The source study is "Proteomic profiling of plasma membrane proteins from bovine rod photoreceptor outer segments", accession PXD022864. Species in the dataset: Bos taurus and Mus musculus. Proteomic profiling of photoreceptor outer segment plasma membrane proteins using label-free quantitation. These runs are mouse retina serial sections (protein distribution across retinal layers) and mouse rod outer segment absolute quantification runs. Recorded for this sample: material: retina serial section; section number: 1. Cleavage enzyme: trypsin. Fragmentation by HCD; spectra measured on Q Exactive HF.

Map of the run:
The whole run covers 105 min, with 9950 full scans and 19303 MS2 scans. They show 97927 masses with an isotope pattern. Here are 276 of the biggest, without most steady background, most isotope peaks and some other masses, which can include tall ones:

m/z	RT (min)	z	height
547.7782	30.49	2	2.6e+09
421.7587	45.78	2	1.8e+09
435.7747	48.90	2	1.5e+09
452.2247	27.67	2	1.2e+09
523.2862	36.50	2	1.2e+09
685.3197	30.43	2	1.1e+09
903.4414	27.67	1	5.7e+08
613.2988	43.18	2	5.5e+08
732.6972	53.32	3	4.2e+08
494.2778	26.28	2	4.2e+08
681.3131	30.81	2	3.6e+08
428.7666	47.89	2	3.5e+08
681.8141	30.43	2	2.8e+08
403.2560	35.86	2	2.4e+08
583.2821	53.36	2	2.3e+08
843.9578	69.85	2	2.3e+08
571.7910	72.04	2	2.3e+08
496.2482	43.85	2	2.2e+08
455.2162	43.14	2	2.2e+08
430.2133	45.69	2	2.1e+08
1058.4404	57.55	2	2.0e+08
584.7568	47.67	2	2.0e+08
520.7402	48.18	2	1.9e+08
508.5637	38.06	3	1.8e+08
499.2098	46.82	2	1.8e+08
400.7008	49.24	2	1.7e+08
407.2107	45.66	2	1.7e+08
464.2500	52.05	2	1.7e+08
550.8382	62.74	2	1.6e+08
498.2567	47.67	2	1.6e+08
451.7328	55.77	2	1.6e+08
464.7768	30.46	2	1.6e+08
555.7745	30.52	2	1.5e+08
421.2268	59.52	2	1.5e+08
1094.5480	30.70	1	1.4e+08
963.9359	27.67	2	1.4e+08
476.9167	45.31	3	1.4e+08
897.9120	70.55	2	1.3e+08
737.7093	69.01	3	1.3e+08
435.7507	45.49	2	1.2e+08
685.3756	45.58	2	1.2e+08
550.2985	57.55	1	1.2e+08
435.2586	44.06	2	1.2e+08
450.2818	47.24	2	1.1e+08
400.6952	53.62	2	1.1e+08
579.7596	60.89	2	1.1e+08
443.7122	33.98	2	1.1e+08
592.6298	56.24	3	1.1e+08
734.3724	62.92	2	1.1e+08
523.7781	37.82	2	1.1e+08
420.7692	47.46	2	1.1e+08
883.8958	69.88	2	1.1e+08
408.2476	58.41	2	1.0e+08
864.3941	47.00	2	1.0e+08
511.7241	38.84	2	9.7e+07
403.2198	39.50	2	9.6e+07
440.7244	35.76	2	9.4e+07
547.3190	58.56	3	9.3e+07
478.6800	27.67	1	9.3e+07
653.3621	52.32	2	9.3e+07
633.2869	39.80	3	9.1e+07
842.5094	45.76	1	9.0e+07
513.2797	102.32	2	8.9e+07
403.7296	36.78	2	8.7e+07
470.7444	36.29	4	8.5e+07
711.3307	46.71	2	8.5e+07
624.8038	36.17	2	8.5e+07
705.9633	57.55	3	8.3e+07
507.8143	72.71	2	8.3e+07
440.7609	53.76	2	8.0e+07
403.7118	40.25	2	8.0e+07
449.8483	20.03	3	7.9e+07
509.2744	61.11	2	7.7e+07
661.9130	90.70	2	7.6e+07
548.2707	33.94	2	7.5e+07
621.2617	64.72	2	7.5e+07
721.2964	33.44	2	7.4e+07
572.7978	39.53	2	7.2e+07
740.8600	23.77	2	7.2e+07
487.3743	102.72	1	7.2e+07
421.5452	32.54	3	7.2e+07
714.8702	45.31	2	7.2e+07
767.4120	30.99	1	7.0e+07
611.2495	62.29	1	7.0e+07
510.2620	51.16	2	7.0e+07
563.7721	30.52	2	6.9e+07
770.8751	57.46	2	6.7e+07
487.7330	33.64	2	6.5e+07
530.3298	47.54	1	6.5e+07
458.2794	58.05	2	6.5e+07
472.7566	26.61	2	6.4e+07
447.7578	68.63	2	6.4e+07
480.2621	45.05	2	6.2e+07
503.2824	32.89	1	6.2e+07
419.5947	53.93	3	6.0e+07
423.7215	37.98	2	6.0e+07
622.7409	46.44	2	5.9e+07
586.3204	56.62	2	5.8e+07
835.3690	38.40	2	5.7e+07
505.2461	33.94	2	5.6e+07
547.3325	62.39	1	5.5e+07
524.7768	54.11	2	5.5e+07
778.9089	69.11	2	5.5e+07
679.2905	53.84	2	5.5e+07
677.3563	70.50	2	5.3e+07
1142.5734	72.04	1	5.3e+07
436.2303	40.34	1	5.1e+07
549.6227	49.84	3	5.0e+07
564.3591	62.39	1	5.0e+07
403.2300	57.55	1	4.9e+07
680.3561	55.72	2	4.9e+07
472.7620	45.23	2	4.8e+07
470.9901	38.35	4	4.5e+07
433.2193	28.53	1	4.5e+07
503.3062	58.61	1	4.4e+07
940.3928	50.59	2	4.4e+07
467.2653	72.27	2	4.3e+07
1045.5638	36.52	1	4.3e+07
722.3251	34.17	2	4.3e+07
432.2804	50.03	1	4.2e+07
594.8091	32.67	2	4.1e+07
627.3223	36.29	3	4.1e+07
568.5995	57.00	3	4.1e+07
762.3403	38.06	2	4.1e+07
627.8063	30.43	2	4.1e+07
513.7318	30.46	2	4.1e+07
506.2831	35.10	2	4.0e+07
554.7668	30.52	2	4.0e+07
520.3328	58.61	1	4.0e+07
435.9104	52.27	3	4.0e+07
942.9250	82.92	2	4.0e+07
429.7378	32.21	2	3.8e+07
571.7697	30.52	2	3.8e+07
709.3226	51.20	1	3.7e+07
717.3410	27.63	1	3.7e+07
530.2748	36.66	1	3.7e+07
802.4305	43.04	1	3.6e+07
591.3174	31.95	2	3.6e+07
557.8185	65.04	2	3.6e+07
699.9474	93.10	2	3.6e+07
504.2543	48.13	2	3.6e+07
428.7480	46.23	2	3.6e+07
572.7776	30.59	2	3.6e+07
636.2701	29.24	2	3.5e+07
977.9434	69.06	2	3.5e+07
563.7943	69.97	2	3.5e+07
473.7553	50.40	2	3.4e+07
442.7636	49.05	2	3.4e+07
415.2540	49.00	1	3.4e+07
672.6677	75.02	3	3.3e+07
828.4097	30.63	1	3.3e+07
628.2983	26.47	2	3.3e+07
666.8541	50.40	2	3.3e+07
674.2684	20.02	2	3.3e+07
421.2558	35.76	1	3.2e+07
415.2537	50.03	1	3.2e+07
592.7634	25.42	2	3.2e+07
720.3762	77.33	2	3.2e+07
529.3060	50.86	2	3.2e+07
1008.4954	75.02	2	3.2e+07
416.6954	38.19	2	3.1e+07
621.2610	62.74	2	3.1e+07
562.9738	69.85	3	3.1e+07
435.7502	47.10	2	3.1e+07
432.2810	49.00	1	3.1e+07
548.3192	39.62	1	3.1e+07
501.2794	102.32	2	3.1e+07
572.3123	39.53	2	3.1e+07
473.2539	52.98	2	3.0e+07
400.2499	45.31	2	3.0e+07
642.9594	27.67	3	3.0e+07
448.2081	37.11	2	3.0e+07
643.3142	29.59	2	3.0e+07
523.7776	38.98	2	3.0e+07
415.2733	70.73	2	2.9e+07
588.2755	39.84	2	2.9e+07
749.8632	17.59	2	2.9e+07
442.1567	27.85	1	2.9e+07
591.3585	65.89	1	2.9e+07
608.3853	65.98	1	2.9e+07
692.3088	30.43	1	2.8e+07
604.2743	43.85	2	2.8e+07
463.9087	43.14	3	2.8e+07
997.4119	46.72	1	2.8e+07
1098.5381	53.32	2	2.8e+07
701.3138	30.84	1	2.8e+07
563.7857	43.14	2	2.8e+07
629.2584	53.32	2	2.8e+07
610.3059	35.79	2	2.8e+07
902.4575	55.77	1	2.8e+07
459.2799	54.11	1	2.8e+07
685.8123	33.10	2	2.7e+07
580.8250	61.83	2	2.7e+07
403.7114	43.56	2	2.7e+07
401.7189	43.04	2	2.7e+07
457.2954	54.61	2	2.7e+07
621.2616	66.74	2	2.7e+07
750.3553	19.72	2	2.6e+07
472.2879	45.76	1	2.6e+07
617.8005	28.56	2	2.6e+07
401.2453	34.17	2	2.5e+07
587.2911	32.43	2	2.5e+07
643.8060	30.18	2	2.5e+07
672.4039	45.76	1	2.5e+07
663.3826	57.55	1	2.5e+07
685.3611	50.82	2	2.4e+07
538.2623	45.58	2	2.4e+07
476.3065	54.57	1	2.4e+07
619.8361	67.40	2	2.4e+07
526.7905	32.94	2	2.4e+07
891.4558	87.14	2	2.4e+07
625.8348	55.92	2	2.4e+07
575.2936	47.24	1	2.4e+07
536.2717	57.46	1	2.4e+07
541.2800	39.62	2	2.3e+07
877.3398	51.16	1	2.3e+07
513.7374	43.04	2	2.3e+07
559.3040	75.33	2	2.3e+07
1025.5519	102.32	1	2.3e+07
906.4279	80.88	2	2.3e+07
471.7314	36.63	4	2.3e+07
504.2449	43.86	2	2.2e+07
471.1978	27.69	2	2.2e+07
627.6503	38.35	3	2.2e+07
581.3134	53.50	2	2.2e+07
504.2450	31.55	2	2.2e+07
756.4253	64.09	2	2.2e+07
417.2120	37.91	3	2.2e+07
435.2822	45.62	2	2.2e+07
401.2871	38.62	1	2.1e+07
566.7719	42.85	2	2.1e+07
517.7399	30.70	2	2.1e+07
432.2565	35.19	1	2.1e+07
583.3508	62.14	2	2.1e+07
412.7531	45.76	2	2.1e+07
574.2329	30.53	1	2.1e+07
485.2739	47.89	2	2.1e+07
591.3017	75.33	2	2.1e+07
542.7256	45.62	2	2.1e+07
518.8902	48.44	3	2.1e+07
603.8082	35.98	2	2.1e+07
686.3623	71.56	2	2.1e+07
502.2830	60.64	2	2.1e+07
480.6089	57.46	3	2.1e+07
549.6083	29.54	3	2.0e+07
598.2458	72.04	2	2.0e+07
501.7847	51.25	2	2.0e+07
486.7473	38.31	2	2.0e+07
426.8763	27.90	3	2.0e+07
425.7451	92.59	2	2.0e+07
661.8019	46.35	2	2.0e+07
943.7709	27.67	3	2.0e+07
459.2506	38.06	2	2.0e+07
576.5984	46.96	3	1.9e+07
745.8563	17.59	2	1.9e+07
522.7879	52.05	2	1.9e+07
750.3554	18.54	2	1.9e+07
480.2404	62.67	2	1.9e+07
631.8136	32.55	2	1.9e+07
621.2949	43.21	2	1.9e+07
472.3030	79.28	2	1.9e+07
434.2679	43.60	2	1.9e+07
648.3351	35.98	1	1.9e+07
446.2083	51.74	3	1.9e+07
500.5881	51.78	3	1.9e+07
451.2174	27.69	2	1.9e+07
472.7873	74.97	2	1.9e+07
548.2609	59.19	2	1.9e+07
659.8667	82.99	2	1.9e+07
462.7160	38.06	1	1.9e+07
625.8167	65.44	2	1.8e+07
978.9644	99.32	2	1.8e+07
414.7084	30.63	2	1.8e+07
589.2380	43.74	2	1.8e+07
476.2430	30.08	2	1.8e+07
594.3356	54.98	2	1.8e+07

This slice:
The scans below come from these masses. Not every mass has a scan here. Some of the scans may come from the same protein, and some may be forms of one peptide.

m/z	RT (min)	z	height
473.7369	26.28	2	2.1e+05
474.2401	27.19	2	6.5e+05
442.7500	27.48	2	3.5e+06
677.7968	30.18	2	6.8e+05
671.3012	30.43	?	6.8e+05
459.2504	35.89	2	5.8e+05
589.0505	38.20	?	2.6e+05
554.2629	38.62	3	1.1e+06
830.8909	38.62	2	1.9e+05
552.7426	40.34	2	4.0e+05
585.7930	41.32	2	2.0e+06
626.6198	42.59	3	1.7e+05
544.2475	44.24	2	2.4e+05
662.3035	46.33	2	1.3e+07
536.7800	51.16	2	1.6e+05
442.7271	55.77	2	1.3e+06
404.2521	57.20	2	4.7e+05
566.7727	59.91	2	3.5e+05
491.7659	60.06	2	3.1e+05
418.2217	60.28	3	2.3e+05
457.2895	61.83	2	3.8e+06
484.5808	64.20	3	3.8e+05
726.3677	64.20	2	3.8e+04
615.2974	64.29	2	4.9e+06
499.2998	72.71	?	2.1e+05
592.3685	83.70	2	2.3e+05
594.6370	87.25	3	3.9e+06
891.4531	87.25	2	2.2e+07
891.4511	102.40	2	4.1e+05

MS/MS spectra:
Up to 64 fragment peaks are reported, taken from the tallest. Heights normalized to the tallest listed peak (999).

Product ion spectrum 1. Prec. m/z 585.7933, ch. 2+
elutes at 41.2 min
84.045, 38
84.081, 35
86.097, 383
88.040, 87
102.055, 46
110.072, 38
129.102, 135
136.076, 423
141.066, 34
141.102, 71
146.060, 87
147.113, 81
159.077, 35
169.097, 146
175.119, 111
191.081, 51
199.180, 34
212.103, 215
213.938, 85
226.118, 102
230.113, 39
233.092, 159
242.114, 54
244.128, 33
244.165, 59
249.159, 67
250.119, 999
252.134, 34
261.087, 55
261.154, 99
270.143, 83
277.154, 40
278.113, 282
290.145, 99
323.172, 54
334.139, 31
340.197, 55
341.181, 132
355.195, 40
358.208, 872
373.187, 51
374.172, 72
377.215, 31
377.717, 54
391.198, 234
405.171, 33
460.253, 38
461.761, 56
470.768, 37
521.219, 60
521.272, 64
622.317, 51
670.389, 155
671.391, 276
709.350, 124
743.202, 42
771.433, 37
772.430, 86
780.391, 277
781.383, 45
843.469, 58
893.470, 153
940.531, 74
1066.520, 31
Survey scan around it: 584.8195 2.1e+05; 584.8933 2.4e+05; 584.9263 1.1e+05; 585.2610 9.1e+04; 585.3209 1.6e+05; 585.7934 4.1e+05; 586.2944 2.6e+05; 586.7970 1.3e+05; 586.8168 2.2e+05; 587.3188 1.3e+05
Match: NYLASTYPNK (almost certain, 99%)
From: Sodium- and chloride-dependent transporter XTRP3A (Slc6a20a, Q8VDB9) (or a close relative)
Annotation:
147.11 y1
261.15 y2
358.21 y3
521.27 y4
622.32 y5
709.35 y6
780.39 y7
893.47 y8
278.11 b2
391.20 b3
129.10 y1-H2O
244.13 y2-NH3
340.20 y3-H2O
341.18 y3-NH3
261.09 b2-NH3
373.19 b3-H2O
374.17 b3-NH3
250.12 a2
141.07 int. AS-H2O
159.08 int. AS
212.10 int. PN
249.16 int. YL-CO
277.15 int. YL
84.08 immonium K-NH3
86.10 immonium L/I
136.08 immonium Y

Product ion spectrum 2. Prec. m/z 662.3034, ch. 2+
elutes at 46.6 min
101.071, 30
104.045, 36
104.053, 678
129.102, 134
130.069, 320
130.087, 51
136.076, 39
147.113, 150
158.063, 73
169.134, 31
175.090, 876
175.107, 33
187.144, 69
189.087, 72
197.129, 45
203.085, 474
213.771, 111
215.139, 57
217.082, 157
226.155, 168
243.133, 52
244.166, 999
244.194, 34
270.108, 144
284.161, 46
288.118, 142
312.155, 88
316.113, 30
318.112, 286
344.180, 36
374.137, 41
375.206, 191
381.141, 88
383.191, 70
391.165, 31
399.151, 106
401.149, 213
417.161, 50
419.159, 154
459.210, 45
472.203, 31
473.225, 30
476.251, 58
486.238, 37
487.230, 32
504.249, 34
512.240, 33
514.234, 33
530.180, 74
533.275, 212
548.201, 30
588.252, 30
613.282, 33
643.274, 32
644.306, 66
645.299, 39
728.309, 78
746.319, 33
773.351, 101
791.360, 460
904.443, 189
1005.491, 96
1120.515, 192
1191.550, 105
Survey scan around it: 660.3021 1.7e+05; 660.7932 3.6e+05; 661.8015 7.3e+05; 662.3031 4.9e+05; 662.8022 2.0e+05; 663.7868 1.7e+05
Match: MADTETDQGLNK selected as M+1 (about even, 60%)
Annotation:
147.11 y1
904.44 y8
1005.49 y9
1120.52 y10
1191.55 y11
203.09 b2
318.11 b3
419.16 b4
548.20 b5
129.10 y1-H2O
130.09 y1-NH3
401.15 b4-H2O
175.09 a2
391.17 a4
189.09 int. DT-CO
217.08 int. DT
270.11 int. ADT-H2O
288.12 int. ADT
417.16 int. ADTE
101.07 immonium Q
104.05 immonium M

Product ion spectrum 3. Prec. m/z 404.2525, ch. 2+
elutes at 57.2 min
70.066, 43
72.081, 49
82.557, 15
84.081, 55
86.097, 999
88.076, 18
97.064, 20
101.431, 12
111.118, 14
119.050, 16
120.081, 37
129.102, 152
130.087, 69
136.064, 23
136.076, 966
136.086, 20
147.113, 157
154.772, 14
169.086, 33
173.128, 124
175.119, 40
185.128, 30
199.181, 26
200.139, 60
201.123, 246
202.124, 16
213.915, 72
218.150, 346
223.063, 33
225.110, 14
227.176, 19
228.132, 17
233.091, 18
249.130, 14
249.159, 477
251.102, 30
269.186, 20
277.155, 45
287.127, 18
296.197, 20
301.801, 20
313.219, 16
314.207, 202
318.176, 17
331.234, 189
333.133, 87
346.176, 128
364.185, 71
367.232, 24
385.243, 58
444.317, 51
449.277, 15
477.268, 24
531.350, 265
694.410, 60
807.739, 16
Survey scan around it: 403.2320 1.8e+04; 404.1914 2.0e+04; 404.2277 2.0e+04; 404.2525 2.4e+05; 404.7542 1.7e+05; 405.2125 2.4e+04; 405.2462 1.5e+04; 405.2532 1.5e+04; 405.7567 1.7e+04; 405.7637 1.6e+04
Match: LYSLLAK (almost certain, 99%)
From: ADP-ribosylhydrolase ARH1 (Adprh, P54923)
Annotation:
147.11 y1
218.15 y2
331.23 y3
444.32 y4
531.35 y5
694.41 y6
277.16 b2
364.19 b3
477.27 b4
129.10 y1-H2O
130.09 y1-NH3
200.14 y2-H2O
201.12 y2-NH3
314.21 y3-NH3
346.18 b3-H2O
249.16 a2
449.28 a4
185.13 int. LA
199.18 int. LL-CO
227.18 int. LL
233.09 int. YS-H2O
251.10 int. YS
385.24 int. SLLA
84.08 immonium K-NH3
86.10 immonium L/I
136.08 immonium Y

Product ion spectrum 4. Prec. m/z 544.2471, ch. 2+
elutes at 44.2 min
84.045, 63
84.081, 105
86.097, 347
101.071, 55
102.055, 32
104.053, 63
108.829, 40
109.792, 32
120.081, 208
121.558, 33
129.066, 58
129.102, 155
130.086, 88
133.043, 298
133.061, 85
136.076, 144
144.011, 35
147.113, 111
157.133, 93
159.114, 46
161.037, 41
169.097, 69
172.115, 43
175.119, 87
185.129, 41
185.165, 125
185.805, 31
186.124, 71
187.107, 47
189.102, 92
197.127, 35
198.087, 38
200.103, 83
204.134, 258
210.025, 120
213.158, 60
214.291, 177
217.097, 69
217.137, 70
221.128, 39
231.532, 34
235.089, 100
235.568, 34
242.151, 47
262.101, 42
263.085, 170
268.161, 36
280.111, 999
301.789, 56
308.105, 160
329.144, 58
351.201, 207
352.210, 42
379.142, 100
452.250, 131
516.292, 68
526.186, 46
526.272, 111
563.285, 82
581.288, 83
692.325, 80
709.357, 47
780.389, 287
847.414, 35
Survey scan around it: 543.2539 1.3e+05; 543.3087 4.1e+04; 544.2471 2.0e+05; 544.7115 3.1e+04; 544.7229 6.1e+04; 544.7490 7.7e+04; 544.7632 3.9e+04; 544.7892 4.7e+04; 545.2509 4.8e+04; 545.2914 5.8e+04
Match: C(+57.02)FAQETFGK (almost certain, 99%)
From: Ras-related protein Rab-28 (Rab28, Q99KL7)
Annotation:
147.11 y1
204.13 y2
351.20 y3
452.25 y4
581.29 y5
709.36 y6
780.39 y7
308.11 b2
379.14 b3
129.10 y1-H2O
130.09 y1-NH3
186.12 y2-H2O
187.11 y2-NH3
563.29 y5-H2O
692.33 y6-NH3
133.04 a1
280.11 a2
200.10 int. AQ
329.14 int. AQE
84.05 immonium E-H2O
84.08 immonium K-NH3
101.07 immonium Q
102.06 immonium E
120.08 immonium F

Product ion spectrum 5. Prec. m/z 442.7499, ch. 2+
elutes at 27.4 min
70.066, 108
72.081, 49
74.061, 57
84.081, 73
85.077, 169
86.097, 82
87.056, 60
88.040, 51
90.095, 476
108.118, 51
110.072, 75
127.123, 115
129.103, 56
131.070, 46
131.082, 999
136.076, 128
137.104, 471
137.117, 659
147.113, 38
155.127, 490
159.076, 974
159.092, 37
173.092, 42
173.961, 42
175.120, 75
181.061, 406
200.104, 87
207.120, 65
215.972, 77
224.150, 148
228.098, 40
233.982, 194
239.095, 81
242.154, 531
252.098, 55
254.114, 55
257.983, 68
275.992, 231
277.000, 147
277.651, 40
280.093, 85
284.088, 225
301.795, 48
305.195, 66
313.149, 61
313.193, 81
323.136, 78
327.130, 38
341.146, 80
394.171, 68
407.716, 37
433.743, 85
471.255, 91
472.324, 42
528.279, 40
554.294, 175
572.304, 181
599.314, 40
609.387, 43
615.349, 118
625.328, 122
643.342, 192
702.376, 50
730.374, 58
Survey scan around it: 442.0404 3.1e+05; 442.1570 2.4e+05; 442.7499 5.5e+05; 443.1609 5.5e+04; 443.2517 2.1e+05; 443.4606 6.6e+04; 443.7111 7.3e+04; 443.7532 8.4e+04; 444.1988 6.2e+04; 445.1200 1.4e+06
Match: no peptide assigned

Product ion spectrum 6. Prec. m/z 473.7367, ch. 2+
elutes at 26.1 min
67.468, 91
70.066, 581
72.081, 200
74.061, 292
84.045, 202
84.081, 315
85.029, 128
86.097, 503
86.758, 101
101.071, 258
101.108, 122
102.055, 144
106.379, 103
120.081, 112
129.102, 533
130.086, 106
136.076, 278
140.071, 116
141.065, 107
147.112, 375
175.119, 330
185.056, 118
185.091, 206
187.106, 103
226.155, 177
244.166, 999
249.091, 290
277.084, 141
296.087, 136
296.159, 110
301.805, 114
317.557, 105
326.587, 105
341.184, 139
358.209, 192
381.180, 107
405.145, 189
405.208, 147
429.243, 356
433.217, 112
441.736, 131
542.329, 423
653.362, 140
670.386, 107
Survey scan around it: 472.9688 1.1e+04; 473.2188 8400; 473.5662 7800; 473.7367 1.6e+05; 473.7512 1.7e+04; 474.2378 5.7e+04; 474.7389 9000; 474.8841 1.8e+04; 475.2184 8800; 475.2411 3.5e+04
Match: M(+15.99)EQLANPK (almost certain, 99%)
From: Sodium- and chloride-dependent transporter XTRP3A (Slc6a20a, Q8VDB9)
Annotation:
147.11 y1
244.17 y2
358.21 y3
429.24 y4
542.33 y5
670.39 y6
277.08 b2
405.15 b3
129.10 y1-H2O
130.09 y1-NH3
226.16 y2-H2O
341.18 y3-NH3
653.36 y6-NH3
249.09 a2
441.74 precursor-CH4SO^2+
70.07 immonium P
84.05 immonium E-H2O
84.08 immonium K-NH3
86.10 immonium L/I
101.07 immonium Q
101.11 immonium K
102.06 immonium E

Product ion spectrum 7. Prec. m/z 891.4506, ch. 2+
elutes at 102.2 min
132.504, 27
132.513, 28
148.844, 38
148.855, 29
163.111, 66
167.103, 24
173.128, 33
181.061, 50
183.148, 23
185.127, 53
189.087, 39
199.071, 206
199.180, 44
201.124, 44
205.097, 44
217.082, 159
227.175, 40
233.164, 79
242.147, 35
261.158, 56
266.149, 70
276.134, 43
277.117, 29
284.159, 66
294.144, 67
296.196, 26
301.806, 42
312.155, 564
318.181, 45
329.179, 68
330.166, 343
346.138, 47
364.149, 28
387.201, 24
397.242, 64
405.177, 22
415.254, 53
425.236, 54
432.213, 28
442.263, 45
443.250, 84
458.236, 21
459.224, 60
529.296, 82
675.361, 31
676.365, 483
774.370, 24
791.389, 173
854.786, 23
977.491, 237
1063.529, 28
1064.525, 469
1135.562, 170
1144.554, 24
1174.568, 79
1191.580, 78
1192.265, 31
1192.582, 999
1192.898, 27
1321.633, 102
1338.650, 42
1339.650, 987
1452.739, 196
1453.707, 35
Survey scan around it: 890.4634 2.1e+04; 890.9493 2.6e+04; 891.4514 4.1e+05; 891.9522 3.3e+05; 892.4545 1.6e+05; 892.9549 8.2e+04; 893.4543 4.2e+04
Match: ESIIFGASSVDFSLSGR(+10.01) (almost certain, 99%)
From: Guanine nucleotide-binding protein subunit beta-5 (Gnb5, P62881)
Annotation:
185.13 y1
242.15 y2
329.18 y3
442.26 y4
529.30 y5
676.37 y6
791.39 y7
977.49 y9
1064.53 y10
1135.56 y11
1192.58 y12
1339.65 y13
1452.74 y14
217.08 b2
330.17 b3
443.25 b4
1453.71 b14
774.37 y7-NH3
1174.57 y12-H2O
1321.63 y13-H2O
199.07 b2-H2O
312.16 b3-H2O
425.24 b4-H2O
189.09 a2
415.25 a4
173.13 int. SI-CO
199.18 int. II-CO
201.12 int. SI
205.10 int. FG
227.18 int. II
233.16 int. IF-CO
261.16 int. IF
276.13 int. FGA
318.18 int. IFG

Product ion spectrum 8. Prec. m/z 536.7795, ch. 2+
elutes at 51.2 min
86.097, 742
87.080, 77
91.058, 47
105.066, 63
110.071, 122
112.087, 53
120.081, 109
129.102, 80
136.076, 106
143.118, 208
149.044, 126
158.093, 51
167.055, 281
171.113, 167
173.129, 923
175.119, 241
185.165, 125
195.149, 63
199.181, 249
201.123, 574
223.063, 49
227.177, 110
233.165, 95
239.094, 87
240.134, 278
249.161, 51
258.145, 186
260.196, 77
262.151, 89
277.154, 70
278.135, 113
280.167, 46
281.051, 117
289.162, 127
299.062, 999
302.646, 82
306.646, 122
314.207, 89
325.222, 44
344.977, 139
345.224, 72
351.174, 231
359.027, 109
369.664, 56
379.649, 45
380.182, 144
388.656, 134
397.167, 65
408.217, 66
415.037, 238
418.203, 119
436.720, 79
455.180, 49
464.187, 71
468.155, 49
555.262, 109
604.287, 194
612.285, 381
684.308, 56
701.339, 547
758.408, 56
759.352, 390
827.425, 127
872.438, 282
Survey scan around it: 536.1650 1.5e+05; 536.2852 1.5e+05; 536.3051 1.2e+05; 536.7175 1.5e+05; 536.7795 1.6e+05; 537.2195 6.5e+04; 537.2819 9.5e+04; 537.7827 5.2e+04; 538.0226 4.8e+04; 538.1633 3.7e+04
Match: SILFGHENR (almost certain, 99%)
From: Guanine nucleotide-binding protein subunit beta-5 (Gnb5, P62881)
Annotation:
175.12 y1
289.16 y2
418.20 y3
555.26 y4
278.14 y4^2+
612.29 y5
306.65 y5^2+
759.35 y6
380.18 y6^2+
872.44 y7
436.72 y7^2+
201.12 b2
314.21 b3
158.09 y1-NH3
173.13 a2
199.18 int. IL-CO
227.18 int. IL
86.10 immonium L/I
110.07 immonium H
112.09 immonium R-NH3
120.08 immonium F

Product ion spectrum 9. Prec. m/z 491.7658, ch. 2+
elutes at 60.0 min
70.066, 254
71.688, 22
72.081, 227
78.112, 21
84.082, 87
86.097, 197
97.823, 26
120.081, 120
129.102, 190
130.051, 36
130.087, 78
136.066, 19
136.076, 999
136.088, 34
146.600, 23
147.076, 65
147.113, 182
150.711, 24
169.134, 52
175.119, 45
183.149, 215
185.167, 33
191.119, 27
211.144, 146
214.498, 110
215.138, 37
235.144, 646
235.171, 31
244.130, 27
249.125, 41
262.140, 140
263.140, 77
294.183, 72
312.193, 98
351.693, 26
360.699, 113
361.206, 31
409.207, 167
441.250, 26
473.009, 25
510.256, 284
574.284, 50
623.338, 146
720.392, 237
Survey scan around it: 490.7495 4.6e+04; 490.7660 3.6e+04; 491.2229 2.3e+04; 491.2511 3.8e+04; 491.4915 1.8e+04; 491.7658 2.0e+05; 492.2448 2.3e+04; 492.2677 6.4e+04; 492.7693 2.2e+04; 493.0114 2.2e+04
Match: VYPLTFDK (almost certain, 99%)
From: Guanine nucleotide-binding protein subunit beta-5 (Gnb5, P62881)
Annotation:
147.11 y1
262.14 y2
409.21 y3
510.26 y4
623.34 y5
720.39 y6
360.70 y6^2+
263.14 b2
129.10 y1-H2O
130.09 y1-NH3
244.13 y2-H2O
351.69 y6-H2O^2+
235.14 a2
183.15 int. PL-CO
211.14 int. PL
215.14 int. LT
249.13 int. TF
294.18 int. PLT-H2O
312.19 int. PLT
574.28 int. PLTFD
70.07 immonium P
72.08 immonium V
84.08 immonium K-NH3
86.10 immonium L/I
120.08 immonium F
136.08 immonium Y

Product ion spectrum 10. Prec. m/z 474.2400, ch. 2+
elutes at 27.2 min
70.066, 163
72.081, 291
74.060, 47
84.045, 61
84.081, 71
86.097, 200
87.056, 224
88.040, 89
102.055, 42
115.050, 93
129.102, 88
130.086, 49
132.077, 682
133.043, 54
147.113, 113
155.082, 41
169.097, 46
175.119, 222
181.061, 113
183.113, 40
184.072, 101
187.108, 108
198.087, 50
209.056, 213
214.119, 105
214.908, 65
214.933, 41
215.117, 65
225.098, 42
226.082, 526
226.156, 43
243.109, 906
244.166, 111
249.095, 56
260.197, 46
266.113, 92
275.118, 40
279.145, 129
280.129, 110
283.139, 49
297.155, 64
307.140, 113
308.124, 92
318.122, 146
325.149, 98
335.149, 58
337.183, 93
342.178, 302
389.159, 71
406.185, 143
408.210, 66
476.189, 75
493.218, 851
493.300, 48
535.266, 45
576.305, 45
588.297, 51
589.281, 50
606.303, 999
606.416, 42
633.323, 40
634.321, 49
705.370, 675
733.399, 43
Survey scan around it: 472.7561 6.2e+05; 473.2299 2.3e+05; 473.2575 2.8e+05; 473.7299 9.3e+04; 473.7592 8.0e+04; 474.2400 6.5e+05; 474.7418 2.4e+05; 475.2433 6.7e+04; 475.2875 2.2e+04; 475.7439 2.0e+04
Match: NQVISAC(+57.02)R (almost certain, 99%)
From: BBSome complex member BBS2 (Bbs2, Q9CWF6)
Annotation:
175.12 y1
335.15 y2
406.19 y3
493.22 y4
606.30 y5
705.37 y6
243.11 b2
342.18 b3
318.12 y2-NH3
389.16 y3-NH3
476.19 y4-NH3
588.30 y5-H2O
589.28 y5-NH3
408.21 y7-H2O^2+
225.10 b2-H2O
226.08 b2-NH3
325.15 b3-NH3
87.06 a1
72.08 immonium V
84.05 immonium Q-NH3
86.10 immonium L/I
133.04 immonium C(cam)

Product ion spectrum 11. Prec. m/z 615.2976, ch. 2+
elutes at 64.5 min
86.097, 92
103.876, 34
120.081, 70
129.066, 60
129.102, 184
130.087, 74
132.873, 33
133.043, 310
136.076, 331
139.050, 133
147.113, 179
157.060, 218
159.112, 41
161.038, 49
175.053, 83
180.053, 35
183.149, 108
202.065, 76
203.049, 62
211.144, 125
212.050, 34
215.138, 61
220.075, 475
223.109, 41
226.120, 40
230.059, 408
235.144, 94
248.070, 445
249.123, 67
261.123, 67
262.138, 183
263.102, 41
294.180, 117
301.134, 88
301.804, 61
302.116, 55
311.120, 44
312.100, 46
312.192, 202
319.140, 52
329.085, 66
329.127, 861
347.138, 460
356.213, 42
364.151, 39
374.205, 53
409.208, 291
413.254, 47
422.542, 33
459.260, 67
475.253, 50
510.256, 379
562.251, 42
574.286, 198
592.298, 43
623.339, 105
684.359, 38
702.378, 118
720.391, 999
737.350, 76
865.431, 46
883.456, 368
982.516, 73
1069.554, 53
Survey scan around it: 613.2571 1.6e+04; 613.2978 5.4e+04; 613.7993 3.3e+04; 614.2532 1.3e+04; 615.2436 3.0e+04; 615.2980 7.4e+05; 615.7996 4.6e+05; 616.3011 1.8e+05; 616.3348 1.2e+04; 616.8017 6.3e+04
Against scan 9, the neutral mass is about 247.06 Da heavier. The peaks in common include scan 9's y1, y2, y3, y4, y5 and y6.
Match: C(+57.02)SVYPLTFDK (almost certain, 99%)
From: Guanine nucleotide-binding protein subunit beta-5 (Gnb5, P62881)
Annotation:
147.11 y1
262.14 y2
409.21 y3
510.26 y4
623.34 y5
720.39 y6
883.46 y7
982.52 y8
1069.55 y9
248.07 b2
347.14 b3
129.10 y1-H2O
130.09 y1-NH3
702.38 y6-H2O
230.06 b2-H2O
329.13 b3-H2O
133.04 a1
220.08 a2
319.14 a3
183.15 int. PL-CO
211.14 int. PL
215.14 int. LT
249.12 int. TF
261.12 int. YP
263.10 int. FD
294.18 int. PLT-H2O
312.19 int. PLT
364.15 int. TFD
374.21 int. YPL
459.26 int. PLTF
475.25 int. YPLT
574.29 int. PLTFD
86.10 immonium L/I
120.08 immonium F
136.08 immonium Y

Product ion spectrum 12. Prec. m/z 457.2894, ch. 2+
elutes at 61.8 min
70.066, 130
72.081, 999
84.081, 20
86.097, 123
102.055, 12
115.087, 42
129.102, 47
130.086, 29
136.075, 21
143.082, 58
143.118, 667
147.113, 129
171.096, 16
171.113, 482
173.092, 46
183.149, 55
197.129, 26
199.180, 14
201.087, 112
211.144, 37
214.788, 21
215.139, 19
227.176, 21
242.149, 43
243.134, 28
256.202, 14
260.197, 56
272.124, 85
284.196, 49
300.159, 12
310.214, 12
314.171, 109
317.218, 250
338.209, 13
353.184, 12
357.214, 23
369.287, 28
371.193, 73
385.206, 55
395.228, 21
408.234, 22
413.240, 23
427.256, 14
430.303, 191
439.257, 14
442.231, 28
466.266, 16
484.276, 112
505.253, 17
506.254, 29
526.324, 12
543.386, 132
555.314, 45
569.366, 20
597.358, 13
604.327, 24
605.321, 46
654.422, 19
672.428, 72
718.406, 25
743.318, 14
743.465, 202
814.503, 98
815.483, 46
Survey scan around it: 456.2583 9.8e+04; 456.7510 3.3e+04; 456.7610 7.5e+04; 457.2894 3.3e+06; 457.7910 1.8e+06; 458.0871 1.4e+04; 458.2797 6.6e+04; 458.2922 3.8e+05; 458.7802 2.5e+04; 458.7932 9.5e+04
Match: VAAEILGIK (almost certain, 99%)
From: Ras-related protein Rab-28 (Rab28, Q99KL7)
Annotation:
147.11 y1
260.20 y2
317.22 y3
430.30 y4
543.39 y5
672.43 y6
743.47 y7
814.50 y8
171.11 b2
242.15 b3
371.19 b4
484.28 b5
597.36 b6
129.10 y1-H2O
130.09 y1-NH3
654.42 y6-H2O
353.18 b4-H2O
466.27 b5-H2O
143.12 a2
569.37 a6
115.09 int. AA-CO
143.08 int. AA
173.09 int. AE-CO
199.18 int. IL-CO
201.09 int. AE
215.14 int. EI-CO
227.18 int. IL
243.13 int. EI
272.12 int. AAE
284.20 int. ILG
314.17 int. AEI
385.21 int. AAEI
413.24 int. EILG
427.26 int. AEIL
72.08 immonium V
84.08 immonium K-NH3
86.10 immonium L/I
102.06 immonium E

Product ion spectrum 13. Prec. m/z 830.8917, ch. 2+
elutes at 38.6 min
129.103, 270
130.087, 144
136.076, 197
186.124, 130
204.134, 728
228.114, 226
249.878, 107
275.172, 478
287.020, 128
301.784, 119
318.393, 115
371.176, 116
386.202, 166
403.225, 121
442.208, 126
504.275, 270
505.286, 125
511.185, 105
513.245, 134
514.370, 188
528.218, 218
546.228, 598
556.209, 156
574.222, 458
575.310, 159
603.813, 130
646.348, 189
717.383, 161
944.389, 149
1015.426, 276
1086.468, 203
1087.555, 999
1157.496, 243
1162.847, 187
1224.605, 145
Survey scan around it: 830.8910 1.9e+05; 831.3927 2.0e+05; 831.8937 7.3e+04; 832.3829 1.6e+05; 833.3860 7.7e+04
Match: YDGTHPC(+57.02)LAAATQAGK (almost certain, 99%)
From: BBSome complex member BBS2 (Bbs2, Q9CWF6)
Annotation:
204.13 y2
275.17 y3
403.23 y4
504.28 y5
575.31 y6
646.35 y7
717.38 y8
1087.56 y11
1224.61 y12
574.22 b5
944.39 b8
1015.43 b9
1086.47 b10
1157.50 b11
129.10 y1-H2O
130.09 y1-NH3
186.12 y2-H2O
386.20 y4-NH3
603.81 y12-H2O^2+
556.21 b5-H2O
546.23 a5
442.21 int. PC(+57.02)LA
513.25 int. PC(+57.02)LAA
136.08 immonium Y

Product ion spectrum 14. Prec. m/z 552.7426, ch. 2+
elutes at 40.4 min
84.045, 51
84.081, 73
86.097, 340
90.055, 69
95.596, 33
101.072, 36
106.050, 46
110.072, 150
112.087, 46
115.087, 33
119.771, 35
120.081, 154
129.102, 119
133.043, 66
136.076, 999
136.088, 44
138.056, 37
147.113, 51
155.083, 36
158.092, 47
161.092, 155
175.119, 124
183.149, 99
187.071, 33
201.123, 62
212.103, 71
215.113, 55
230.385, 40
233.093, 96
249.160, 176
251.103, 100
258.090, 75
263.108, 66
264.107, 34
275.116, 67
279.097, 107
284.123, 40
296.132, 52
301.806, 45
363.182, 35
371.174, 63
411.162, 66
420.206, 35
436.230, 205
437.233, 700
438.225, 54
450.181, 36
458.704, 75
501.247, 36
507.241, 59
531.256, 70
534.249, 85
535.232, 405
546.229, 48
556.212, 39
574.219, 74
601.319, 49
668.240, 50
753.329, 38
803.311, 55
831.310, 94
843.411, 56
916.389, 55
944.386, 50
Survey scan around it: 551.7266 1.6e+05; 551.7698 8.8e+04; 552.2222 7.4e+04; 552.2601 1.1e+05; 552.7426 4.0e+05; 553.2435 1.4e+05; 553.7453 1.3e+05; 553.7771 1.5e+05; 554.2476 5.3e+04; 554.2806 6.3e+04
Relative to scan 13, this peptide measures about 556.30 Da lighter. Shared peaks include that scan's b5 and b8. Moved by the same mass: scan 13's y11 to 531.26 (y5 here).
Match: YDGTHPC(+57.02)LAA (about even, 60%)
From: BBSome complex member BBS2 (Bbs2, Q9CWF6), if the peptide is right
Annotation:
90.06 y1
161.09 y2
531.26 y5
279.10 b2
574.22 b5
831.31 b7
944.39 b8
556.21 b5-H2O
251.10 a2
546.23 a5
803.31 a7
296.13 int. GTH
371.17 int. PC(+57.02)L
411.16 int. DGTH
86.10 immonium L/I
110.07 immonium H
133.04 immonium C(cam)
136.08 immonium Y

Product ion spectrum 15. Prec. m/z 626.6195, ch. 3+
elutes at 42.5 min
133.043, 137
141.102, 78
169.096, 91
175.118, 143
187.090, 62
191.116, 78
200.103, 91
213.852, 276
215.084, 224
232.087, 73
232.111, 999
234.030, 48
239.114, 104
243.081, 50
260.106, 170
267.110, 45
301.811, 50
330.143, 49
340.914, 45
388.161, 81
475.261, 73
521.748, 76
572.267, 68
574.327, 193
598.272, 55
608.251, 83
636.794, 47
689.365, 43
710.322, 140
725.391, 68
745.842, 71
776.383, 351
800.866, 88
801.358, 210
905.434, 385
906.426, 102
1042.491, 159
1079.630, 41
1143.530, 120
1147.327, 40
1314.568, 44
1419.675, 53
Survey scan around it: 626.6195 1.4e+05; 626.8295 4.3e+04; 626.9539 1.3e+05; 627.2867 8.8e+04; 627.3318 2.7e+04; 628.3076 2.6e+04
Match: C(+57.02)VQAFETHESDVNSVR (almost certain, 99%)
From: Guanine nucleotide-binding protein subunit beta-5 (Gnb5, P62881)
Annotation:
175.12 y1
475.26 y4
574.33 y5
689.37 y6
776.38 y7
905.43 y8
1042.49 y9
521.75 y9^2+
1143.53 y10
572.27 y10^2+
636.79 y11^2+
1419.68 y12
710.32 y12^2+
745.84 y13^2+
260.11 b2
388.16 b3
800.87 y14-H2O^2+
801.36 y14-NH3^2+
133.04 a1
232.11 a2
200.10 int. QA
239.11 int. TH
267.11 int. HE

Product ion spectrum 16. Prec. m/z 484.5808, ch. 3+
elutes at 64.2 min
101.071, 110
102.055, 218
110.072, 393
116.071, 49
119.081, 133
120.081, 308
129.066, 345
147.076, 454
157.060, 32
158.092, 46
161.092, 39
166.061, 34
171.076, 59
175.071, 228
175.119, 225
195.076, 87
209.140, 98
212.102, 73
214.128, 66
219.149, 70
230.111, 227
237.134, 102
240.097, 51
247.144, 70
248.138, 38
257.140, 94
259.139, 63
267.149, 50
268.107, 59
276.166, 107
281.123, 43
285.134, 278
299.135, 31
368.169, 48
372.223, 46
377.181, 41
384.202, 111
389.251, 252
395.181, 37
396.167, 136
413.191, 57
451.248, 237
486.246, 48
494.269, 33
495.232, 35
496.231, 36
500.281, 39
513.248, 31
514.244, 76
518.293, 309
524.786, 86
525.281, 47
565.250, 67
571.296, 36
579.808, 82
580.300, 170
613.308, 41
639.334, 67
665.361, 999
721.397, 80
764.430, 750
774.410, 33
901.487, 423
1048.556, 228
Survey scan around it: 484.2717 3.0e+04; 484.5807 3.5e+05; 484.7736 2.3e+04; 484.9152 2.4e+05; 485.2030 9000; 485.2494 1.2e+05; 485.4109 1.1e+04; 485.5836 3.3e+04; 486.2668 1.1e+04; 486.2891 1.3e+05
Match: SSTQFHVFELTR (almost certain, 99%)
From: BBSome complex member BBS2 (Bbs2, Q9CWF6)
Annotation:
175.12 y1
276.17 y2
389.25 y3
518.29 y4
665.36 y5
764.43 y6
901.49 y7
451.25 y7^2+
1048.56 y8
524.79 y8^2+
639.33 y10^2+
175.07 b2
158.09 y1-NH3
259.14 y2-NH3
372.22 y3-NH3
500.28 y4-H2O
579.81 y9-H2O^2+
580.30 y9-NH3^2+
157.06 b2-H2O
147.08 a2
209.14 int. HV-CO
212.10 int. TQ-H2O
219.15 int. VF-CO
230.11 int. TQ
237.13 int. HV
247.14 int. VF
257.14 int. FH-CO
285.13 int. FH
377.18 int. TQF
384.20 int. FHV
413.19 int. QFH
513.25 int. HVFE
514.24 int. TQFH
101.07 immonium Q
102.06 immonium E
110.07 immonium H
120.08 immonium F

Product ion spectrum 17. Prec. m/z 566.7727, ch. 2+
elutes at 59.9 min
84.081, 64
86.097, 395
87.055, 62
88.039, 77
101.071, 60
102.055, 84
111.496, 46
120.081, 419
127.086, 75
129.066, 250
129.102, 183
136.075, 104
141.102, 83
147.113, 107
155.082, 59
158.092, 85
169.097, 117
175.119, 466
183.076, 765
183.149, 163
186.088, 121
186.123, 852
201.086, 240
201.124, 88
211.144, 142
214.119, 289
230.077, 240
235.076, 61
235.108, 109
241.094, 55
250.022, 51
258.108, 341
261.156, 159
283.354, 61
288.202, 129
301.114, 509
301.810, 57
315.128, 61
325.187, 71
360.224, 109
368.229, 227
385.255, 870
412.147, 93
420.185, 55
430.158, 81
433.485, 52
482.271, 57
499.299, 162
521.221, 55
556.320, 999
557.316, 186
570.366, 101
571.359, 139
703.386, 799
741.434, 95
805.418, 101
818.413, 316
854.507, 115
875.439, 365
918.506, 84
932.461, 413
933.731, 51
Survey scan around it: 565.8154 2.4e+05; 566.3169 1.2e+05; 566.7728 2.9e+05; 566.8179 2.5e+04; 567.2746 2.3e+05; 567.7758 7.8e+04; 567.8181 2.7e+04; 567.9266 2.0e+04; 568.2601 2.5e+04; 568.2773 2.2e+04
Match: (+42.01)-SAGGDFGNPLR (almost certain, 99%)
From: Ras-related protein Rab-6A (Rab6a, P35279) (or a close relative)
Annotation:
175.12 y1
288.20 y2
385.26 y3
499.30 y4
556.32 y5
703.39 y6
818.41 y7
875.44 y8
932.46 y9
201.09 b2
258.11 b3
315.13 b4
430.16 b5
158.09 y1-NH3
368.23 y3-NH3
482.27 y4-NH3
183.08 b2-H2O
412.15 b5-H2O
102.06 a1
101.07 int. AG-CO
129.07 int. AG
183.15 int. PL-CO
186.09 int. AGG
211.14 int. PL
230.08 int. GGD
301.11 int. AGGD
325.19 int. NPL
86.10 immonium L/I
87.06 immonium N
88.04 immonium D
120.08 immonium F

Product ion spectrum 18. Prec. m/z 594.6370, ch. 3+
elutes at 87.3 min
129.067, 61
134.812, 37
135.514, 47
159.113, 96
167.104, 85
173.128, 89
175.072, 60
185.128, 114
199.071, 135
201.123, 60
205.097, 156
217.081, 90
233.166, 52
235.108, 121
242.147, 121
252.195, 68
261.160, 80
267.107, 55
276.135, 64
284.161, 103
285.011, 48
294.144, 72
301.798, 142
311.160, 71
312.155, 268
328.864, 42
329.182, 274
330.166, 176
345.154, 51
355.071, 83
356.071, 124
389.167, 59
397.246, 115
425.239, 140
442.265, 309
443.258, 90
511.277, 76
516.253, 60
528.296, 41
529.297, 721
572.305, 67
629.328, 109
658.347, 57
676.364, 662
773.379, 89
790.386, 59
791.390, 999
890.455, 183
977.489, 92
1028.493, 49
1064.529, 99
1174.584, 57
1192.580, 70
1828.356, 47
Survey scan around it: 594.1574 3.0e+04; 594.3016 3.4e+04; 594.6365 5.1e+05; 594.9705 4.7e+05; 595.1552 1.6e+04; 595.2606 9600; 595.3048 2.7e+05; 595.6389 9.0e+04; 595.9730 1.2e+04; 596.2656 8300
The same neutral mass as scan 7, at another charge, but 15 min earlier. Shared peaks include scan 7's y3, y4, y5, y6, y7, y9, y10 and y12.
Match: ESIIFGASSVDFSLSGR(+10.01) (almost certain, 99%)
From: Guanine nucleotide-binding protein subunit beta-5 (Gnb5, P62881)
Annotation:
185.13 y1
242.15 y2
329.18 y3
442.27 y4
529.30 y5
676.36 y6
791.39 y7
890.46 y8
977.49 y9
1064.53 y10
1192.58 y12
217.08 b2
330.17 b3
443.26 b4
511.28 y5-H2O
658.35 y6-H2O
773.38 y7-H2O
1174.58 y12-H2O
199.07 b2-H2O
312.16 b3-H2O
425.24 b4-H2O
572.31 b5-H2O
629.33 b6-H2O
129.07 int. GA
173.13 int. SI-CO
175.07 int. SS
201.12 int. SI
205.10 int. FG
233.17 int. IF-CO
235.11 int. FS
261.16 int. IF
276.14 int. FGA
389.17 int. SSVD

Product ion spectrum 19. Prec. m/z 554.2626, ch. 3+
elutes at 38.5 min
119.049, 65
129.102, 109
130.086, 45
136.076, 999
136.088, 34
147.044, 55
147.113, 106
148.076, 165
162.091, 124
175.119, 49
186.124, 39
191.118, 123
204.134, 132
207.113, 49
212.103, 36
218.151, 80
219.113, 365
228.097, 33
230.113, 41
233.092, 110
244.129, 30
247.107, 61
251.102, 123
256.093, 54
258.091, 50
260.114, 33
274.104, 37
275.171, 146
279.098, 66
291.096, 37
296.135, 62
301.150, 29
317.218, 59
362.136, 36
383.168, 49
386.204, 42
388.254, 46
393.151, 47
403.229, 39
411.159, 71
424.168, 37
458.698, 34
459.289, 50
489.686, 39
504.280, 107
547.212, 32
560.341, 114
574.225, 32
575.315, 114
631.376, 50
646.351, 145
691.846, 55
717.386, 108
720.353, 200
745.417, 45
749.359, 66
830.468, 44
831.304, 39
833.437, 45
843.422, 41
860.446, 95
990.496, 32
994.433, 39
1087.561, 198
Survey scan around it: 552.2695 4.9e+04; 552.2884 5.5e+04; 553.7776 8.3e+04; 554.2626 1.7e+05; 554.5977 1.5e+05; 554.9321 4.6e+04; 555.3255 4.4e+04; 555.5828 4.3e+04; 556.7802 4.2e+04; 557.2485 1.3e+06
Same neutral mass as scan 13, at another charge and at about the same time. Recurring here: scan 13's y2, y3, y4, y5, y6, y7, y8 and y11.
Match: YDGTHPC(+57.02)LAAATQAGK (almost certain, 99%)
From: BBSome complex member BBS2 (Bbs2, Q9CWF6)
Annotation:
147.11 y1
204.13 y2
275.17 y3
403.23 y4
504.28 y5
575.32 y6
646.35 y7
717.39 y8
830.47 y9
990.50 y10
1087.56 y11
691.85 y14^2+
749.36 y15^2+
279.10 b2
574.23 b5
831.30 b7
129.10 y1-H2O
130.09 y1-NH3
186.12 y2-H2O
386.20 y4-NH3
244.13 y5-NH3^2+
251.10 a2
212.10 int. TQ-H2O
230.11 int. TQ
256.09 int. DGT-H2O
258.09 int. PC(+57.02)
274.10 int. DGT
296.14 int. GTH
301.15 int. ATQ
411.16 int. DGTH
136.08 immonium Y

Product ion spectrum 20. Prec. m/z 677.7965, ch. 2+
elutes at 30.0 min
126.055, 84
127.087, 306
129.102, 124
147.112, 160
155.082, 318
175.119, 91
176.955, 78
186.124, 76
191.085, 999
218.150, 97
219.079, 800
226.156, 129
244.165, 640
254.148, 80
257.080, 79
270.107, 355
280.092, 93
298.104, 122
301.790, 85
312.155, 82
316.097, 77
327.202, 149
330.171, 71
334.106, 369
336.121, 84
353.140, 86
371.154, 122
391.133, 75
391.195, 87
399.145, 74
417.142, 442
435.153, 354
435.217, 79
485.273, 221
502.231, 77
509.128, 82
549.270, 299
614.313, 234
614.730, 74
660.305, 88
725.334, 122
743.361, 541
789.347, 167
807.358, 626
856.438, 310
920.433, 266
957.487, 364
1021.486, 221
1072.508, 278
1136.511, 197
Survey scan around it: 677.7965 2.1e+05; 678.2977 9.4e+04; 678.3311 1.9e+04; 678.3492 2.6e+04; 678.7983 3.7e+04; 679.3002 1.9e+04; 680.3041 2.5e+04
Match: no reliable match

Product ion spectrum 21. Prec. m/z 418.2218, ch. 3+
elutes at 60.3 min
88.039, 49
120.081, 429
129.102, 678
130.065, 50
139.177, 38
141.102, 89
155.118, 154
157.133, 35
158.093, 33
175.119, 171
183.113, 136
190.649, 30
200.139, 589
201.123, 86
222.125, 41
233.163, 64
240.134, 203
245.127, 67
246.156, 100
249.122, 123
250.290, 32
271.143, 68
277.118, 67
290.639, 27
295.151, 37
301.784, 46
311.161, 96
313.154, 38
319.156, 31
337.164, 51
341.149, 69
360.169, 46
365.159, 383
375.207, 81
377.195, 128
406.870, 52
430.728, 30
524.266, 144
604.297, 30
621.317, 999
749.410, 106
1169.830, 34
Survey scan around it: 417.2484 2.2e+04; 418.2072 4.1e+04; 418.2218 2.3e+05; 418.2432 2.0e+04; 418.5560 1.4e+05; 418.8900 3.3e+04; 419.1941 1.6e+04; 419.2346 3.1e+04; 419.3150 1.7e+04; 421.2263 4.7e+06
Match: NIFEKPFMAR (almost certain, 99%)
From: Lactadherin (Mfge8, P21956)
Annotation:
175.12 y1
246.16 y2
377.20 y3
524.27 y4
621.32 y5
311.16 y5^2+
749.41 y6
375.21 b3
158.09 y1-NH3
360.17 y3-NH3
604.30 y5-NH3
430.73 y7-H2O^2+
200.14 a2
245.13 int. PF
249.12 int. FE-CO
277.12 int. FE
120.08 immonium F

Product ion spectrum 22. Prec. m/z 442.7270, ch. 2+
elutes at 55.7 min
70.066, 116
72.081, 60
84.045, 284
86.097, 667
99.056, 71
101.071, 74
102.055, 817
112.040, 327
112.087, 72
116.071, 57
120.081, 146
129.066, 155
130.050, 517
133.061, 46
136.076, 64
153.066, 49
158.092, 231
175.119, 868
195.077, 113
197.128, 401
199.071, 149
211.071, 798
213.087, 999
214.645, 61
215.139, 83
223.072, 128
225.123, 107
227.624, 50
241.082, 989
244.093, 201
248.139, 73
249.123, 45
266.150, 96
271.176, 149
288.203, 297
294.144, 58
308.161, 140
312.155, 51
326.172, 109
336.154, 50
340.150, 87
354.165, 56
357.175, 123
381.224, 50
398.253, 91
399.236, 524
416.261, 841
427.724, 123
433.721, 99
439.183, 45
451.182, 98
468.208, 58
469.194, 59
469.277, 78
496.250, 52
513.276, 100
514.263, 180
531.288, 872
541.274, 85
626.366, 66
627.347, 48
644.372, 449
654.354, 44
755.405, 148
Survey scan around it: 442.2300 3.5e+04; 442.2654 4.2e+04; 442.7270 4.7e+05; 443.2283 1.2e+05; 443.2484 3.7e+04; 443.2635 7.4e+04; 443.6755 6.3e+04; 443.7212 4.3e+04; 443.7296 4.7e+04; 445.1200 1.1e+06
Match: (-17.03)-QEVEQLR (almost certain, 99%)
From: FMR1 autosomal homolog 2 (Fxr2, A0A991EKZ2)
Annotation:
175.12 y1
288.20 y2
416.26 y3
644.37 y5
112.04 b1
241.08 b2
340.15 b3
469.19 b4
158.09 y1-NH3
271.18 y2-NH3
398.25 y3-H2O
399.24 y3-NH3
626.37 y5-H2O
627.35 y5-NH3
755.41 y6-H2O
223.07 b2-H2O
451.18 b4-H2O
84.05 a1
213.09 a2
312.16 a3
433.72 precursor-H2O^2+
357.18 int. VEQ
72.08 immonium V
86.10 immonium L/I
101.07 immonium Q
102.06 immonium E
112.09 immonium R-NH3

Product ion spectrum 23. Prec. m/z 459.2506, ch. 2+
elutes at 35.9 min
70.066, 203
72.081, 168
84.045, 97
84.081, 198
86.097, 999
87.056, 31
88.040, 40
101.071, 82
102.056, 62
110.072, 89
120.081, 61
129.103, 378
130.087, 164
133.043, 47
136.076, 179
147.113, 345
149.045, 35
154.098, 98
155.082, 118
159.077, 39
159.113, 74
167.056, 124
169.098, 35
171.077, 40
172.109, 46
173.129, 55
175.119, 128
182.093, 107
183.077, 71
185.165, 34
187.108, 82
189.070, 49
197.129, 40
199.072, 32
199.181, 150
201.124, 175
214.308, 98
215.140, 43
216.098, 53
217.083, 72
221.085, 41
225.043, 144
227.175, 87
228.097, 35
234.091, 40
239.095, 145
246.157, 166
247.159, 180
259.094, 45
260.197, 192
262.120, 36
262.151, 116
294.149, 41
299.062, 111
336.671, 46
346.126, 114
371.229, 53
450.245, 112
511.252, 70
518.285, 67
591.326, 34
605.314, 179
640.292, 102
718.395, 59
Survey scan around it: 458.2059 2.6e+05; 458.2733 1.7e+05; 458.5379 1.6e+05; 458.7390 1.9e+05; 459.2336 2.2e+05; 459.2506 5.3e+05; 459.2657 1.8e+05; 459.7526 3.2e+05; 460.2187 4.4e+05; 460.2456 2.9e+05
Match: QALSEEIK (almost certain, 99%)
From: Guanylate kinase (Guk1, Q64520)
Annotation:
147.11 y1
260.20 y2
518.29 y4
605.31 y5
718.40 y6
129.10 y1-H2O
130.09 y1-NH3
371.23 y3-H2O
182.09 b2-H2O
183.08 b2-NH3
511.25 b5-H2O
640.29 b6-H2O
101.07 a1
172.11 a2
450.25 precursor-H2O^2+
346.13 int. SEE
84.05 immonium E-H2O
84.08 immonium K-NH3
86.10 immonium L/I
102.06 immonium E

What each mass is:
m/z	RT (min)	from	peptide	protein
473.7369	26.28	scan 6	M(+15.99)EQLANPK	Slc6a20a
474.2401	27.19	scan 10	NQVISAC(+57.02)R	Bbs2
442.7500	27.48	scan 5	unknown	-
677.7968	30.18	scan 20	unknown	-
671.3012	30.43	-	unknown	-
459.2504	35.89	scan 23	QALSEEIK	Guk1
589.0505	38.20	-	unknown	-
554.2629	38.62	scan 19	YDGTHPC(+57.02)LAAATQAGK	Bbs2
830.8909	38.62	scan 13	YDGTHPC(+57.02)LAAATQAGK	Bbs2
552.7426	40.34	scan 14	YDGTHPC(+57.02)LAA (uncertain)	Bbs2, if the peptide is right
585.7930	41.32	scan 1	NYLASTYPNK	Slc6a20a (or a close relative)
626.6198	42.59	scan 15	C(+57.02)VQAFETHESDVNSVR	Gnb5
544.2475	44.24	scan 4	C(+57.02)FAQETFGK	Rab28
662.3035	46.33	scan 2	MADTETDQGLNK selected as M+1 (uncertain)	-
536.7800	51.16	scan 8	SILFGHENR	Gnb5
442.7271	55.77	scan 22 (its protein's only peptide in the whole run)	(-17.03)-QEVEQLR	Fxr2 (rests on one peptide)
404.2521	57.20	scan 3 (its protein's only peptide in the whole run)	LYSLLAK	Adprh (rests on one peptide)
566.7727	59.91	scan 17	(+42.01)-SAGGDFGNPLR	Rab6a (or a close relative)
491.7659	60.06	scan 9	VYPLTFDK	Gnb5
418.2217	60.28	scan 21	NIFEKPFMAR	Mfge8
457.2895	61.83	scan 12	VAAEILGIK	Rab28
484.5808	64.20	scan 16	SSTQFHVFELTR	Bbs2
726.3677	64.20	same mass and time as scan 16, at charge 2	SSTQFHVFELTR	Bbs2
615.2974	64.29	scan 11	C(+57.02)SVYPLTFDK	Gnb5
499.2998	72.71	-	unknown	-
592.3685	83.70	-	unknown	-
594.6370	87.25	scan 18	ESIIFGASSVDFSLSGR(+10.01)	Gnb5
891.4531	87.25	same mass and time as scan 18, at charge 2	ESIIFGASSVDFSLSGR(+10.01)	Gnb5
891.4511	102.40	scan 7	ESIIFGASSVDFSLSGR(+10.01)	Gnb5

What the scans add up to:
- Scans 1 and 6: 2 peptides of Sodium- and chloride-dependent transporter XTRP3A (Slc6a20a, Q8VDB9). These scans cover residues 232-239 and 338-347 of its 592 residues. 1 of the peptides could also come from a close relative.
- Scans 4 and 12: 2 peptides of Ras-related protein Rab-28 (Rab28, Q99KL7). These scans cover residues 31-39 and 173-181 of its 221 residues.
- Scans 7, 8, 9, 11, 15 and 18: 5 peptides of Guanine nucleotide-binding protein subunit beta-5 (Gnb5, P62881). These scans cover residues 171-180, 273-288, 322-338 and 361-369 of its 395 residues.
- Scans 10, 13, 16 and 19: 3 peptides of BBSome complex member BBS2 (Bbs2, Q9CWF6). These scans cover residues 24-39, 465-476 and 692-699 of its 721 residues. Scan 14 may belong here too.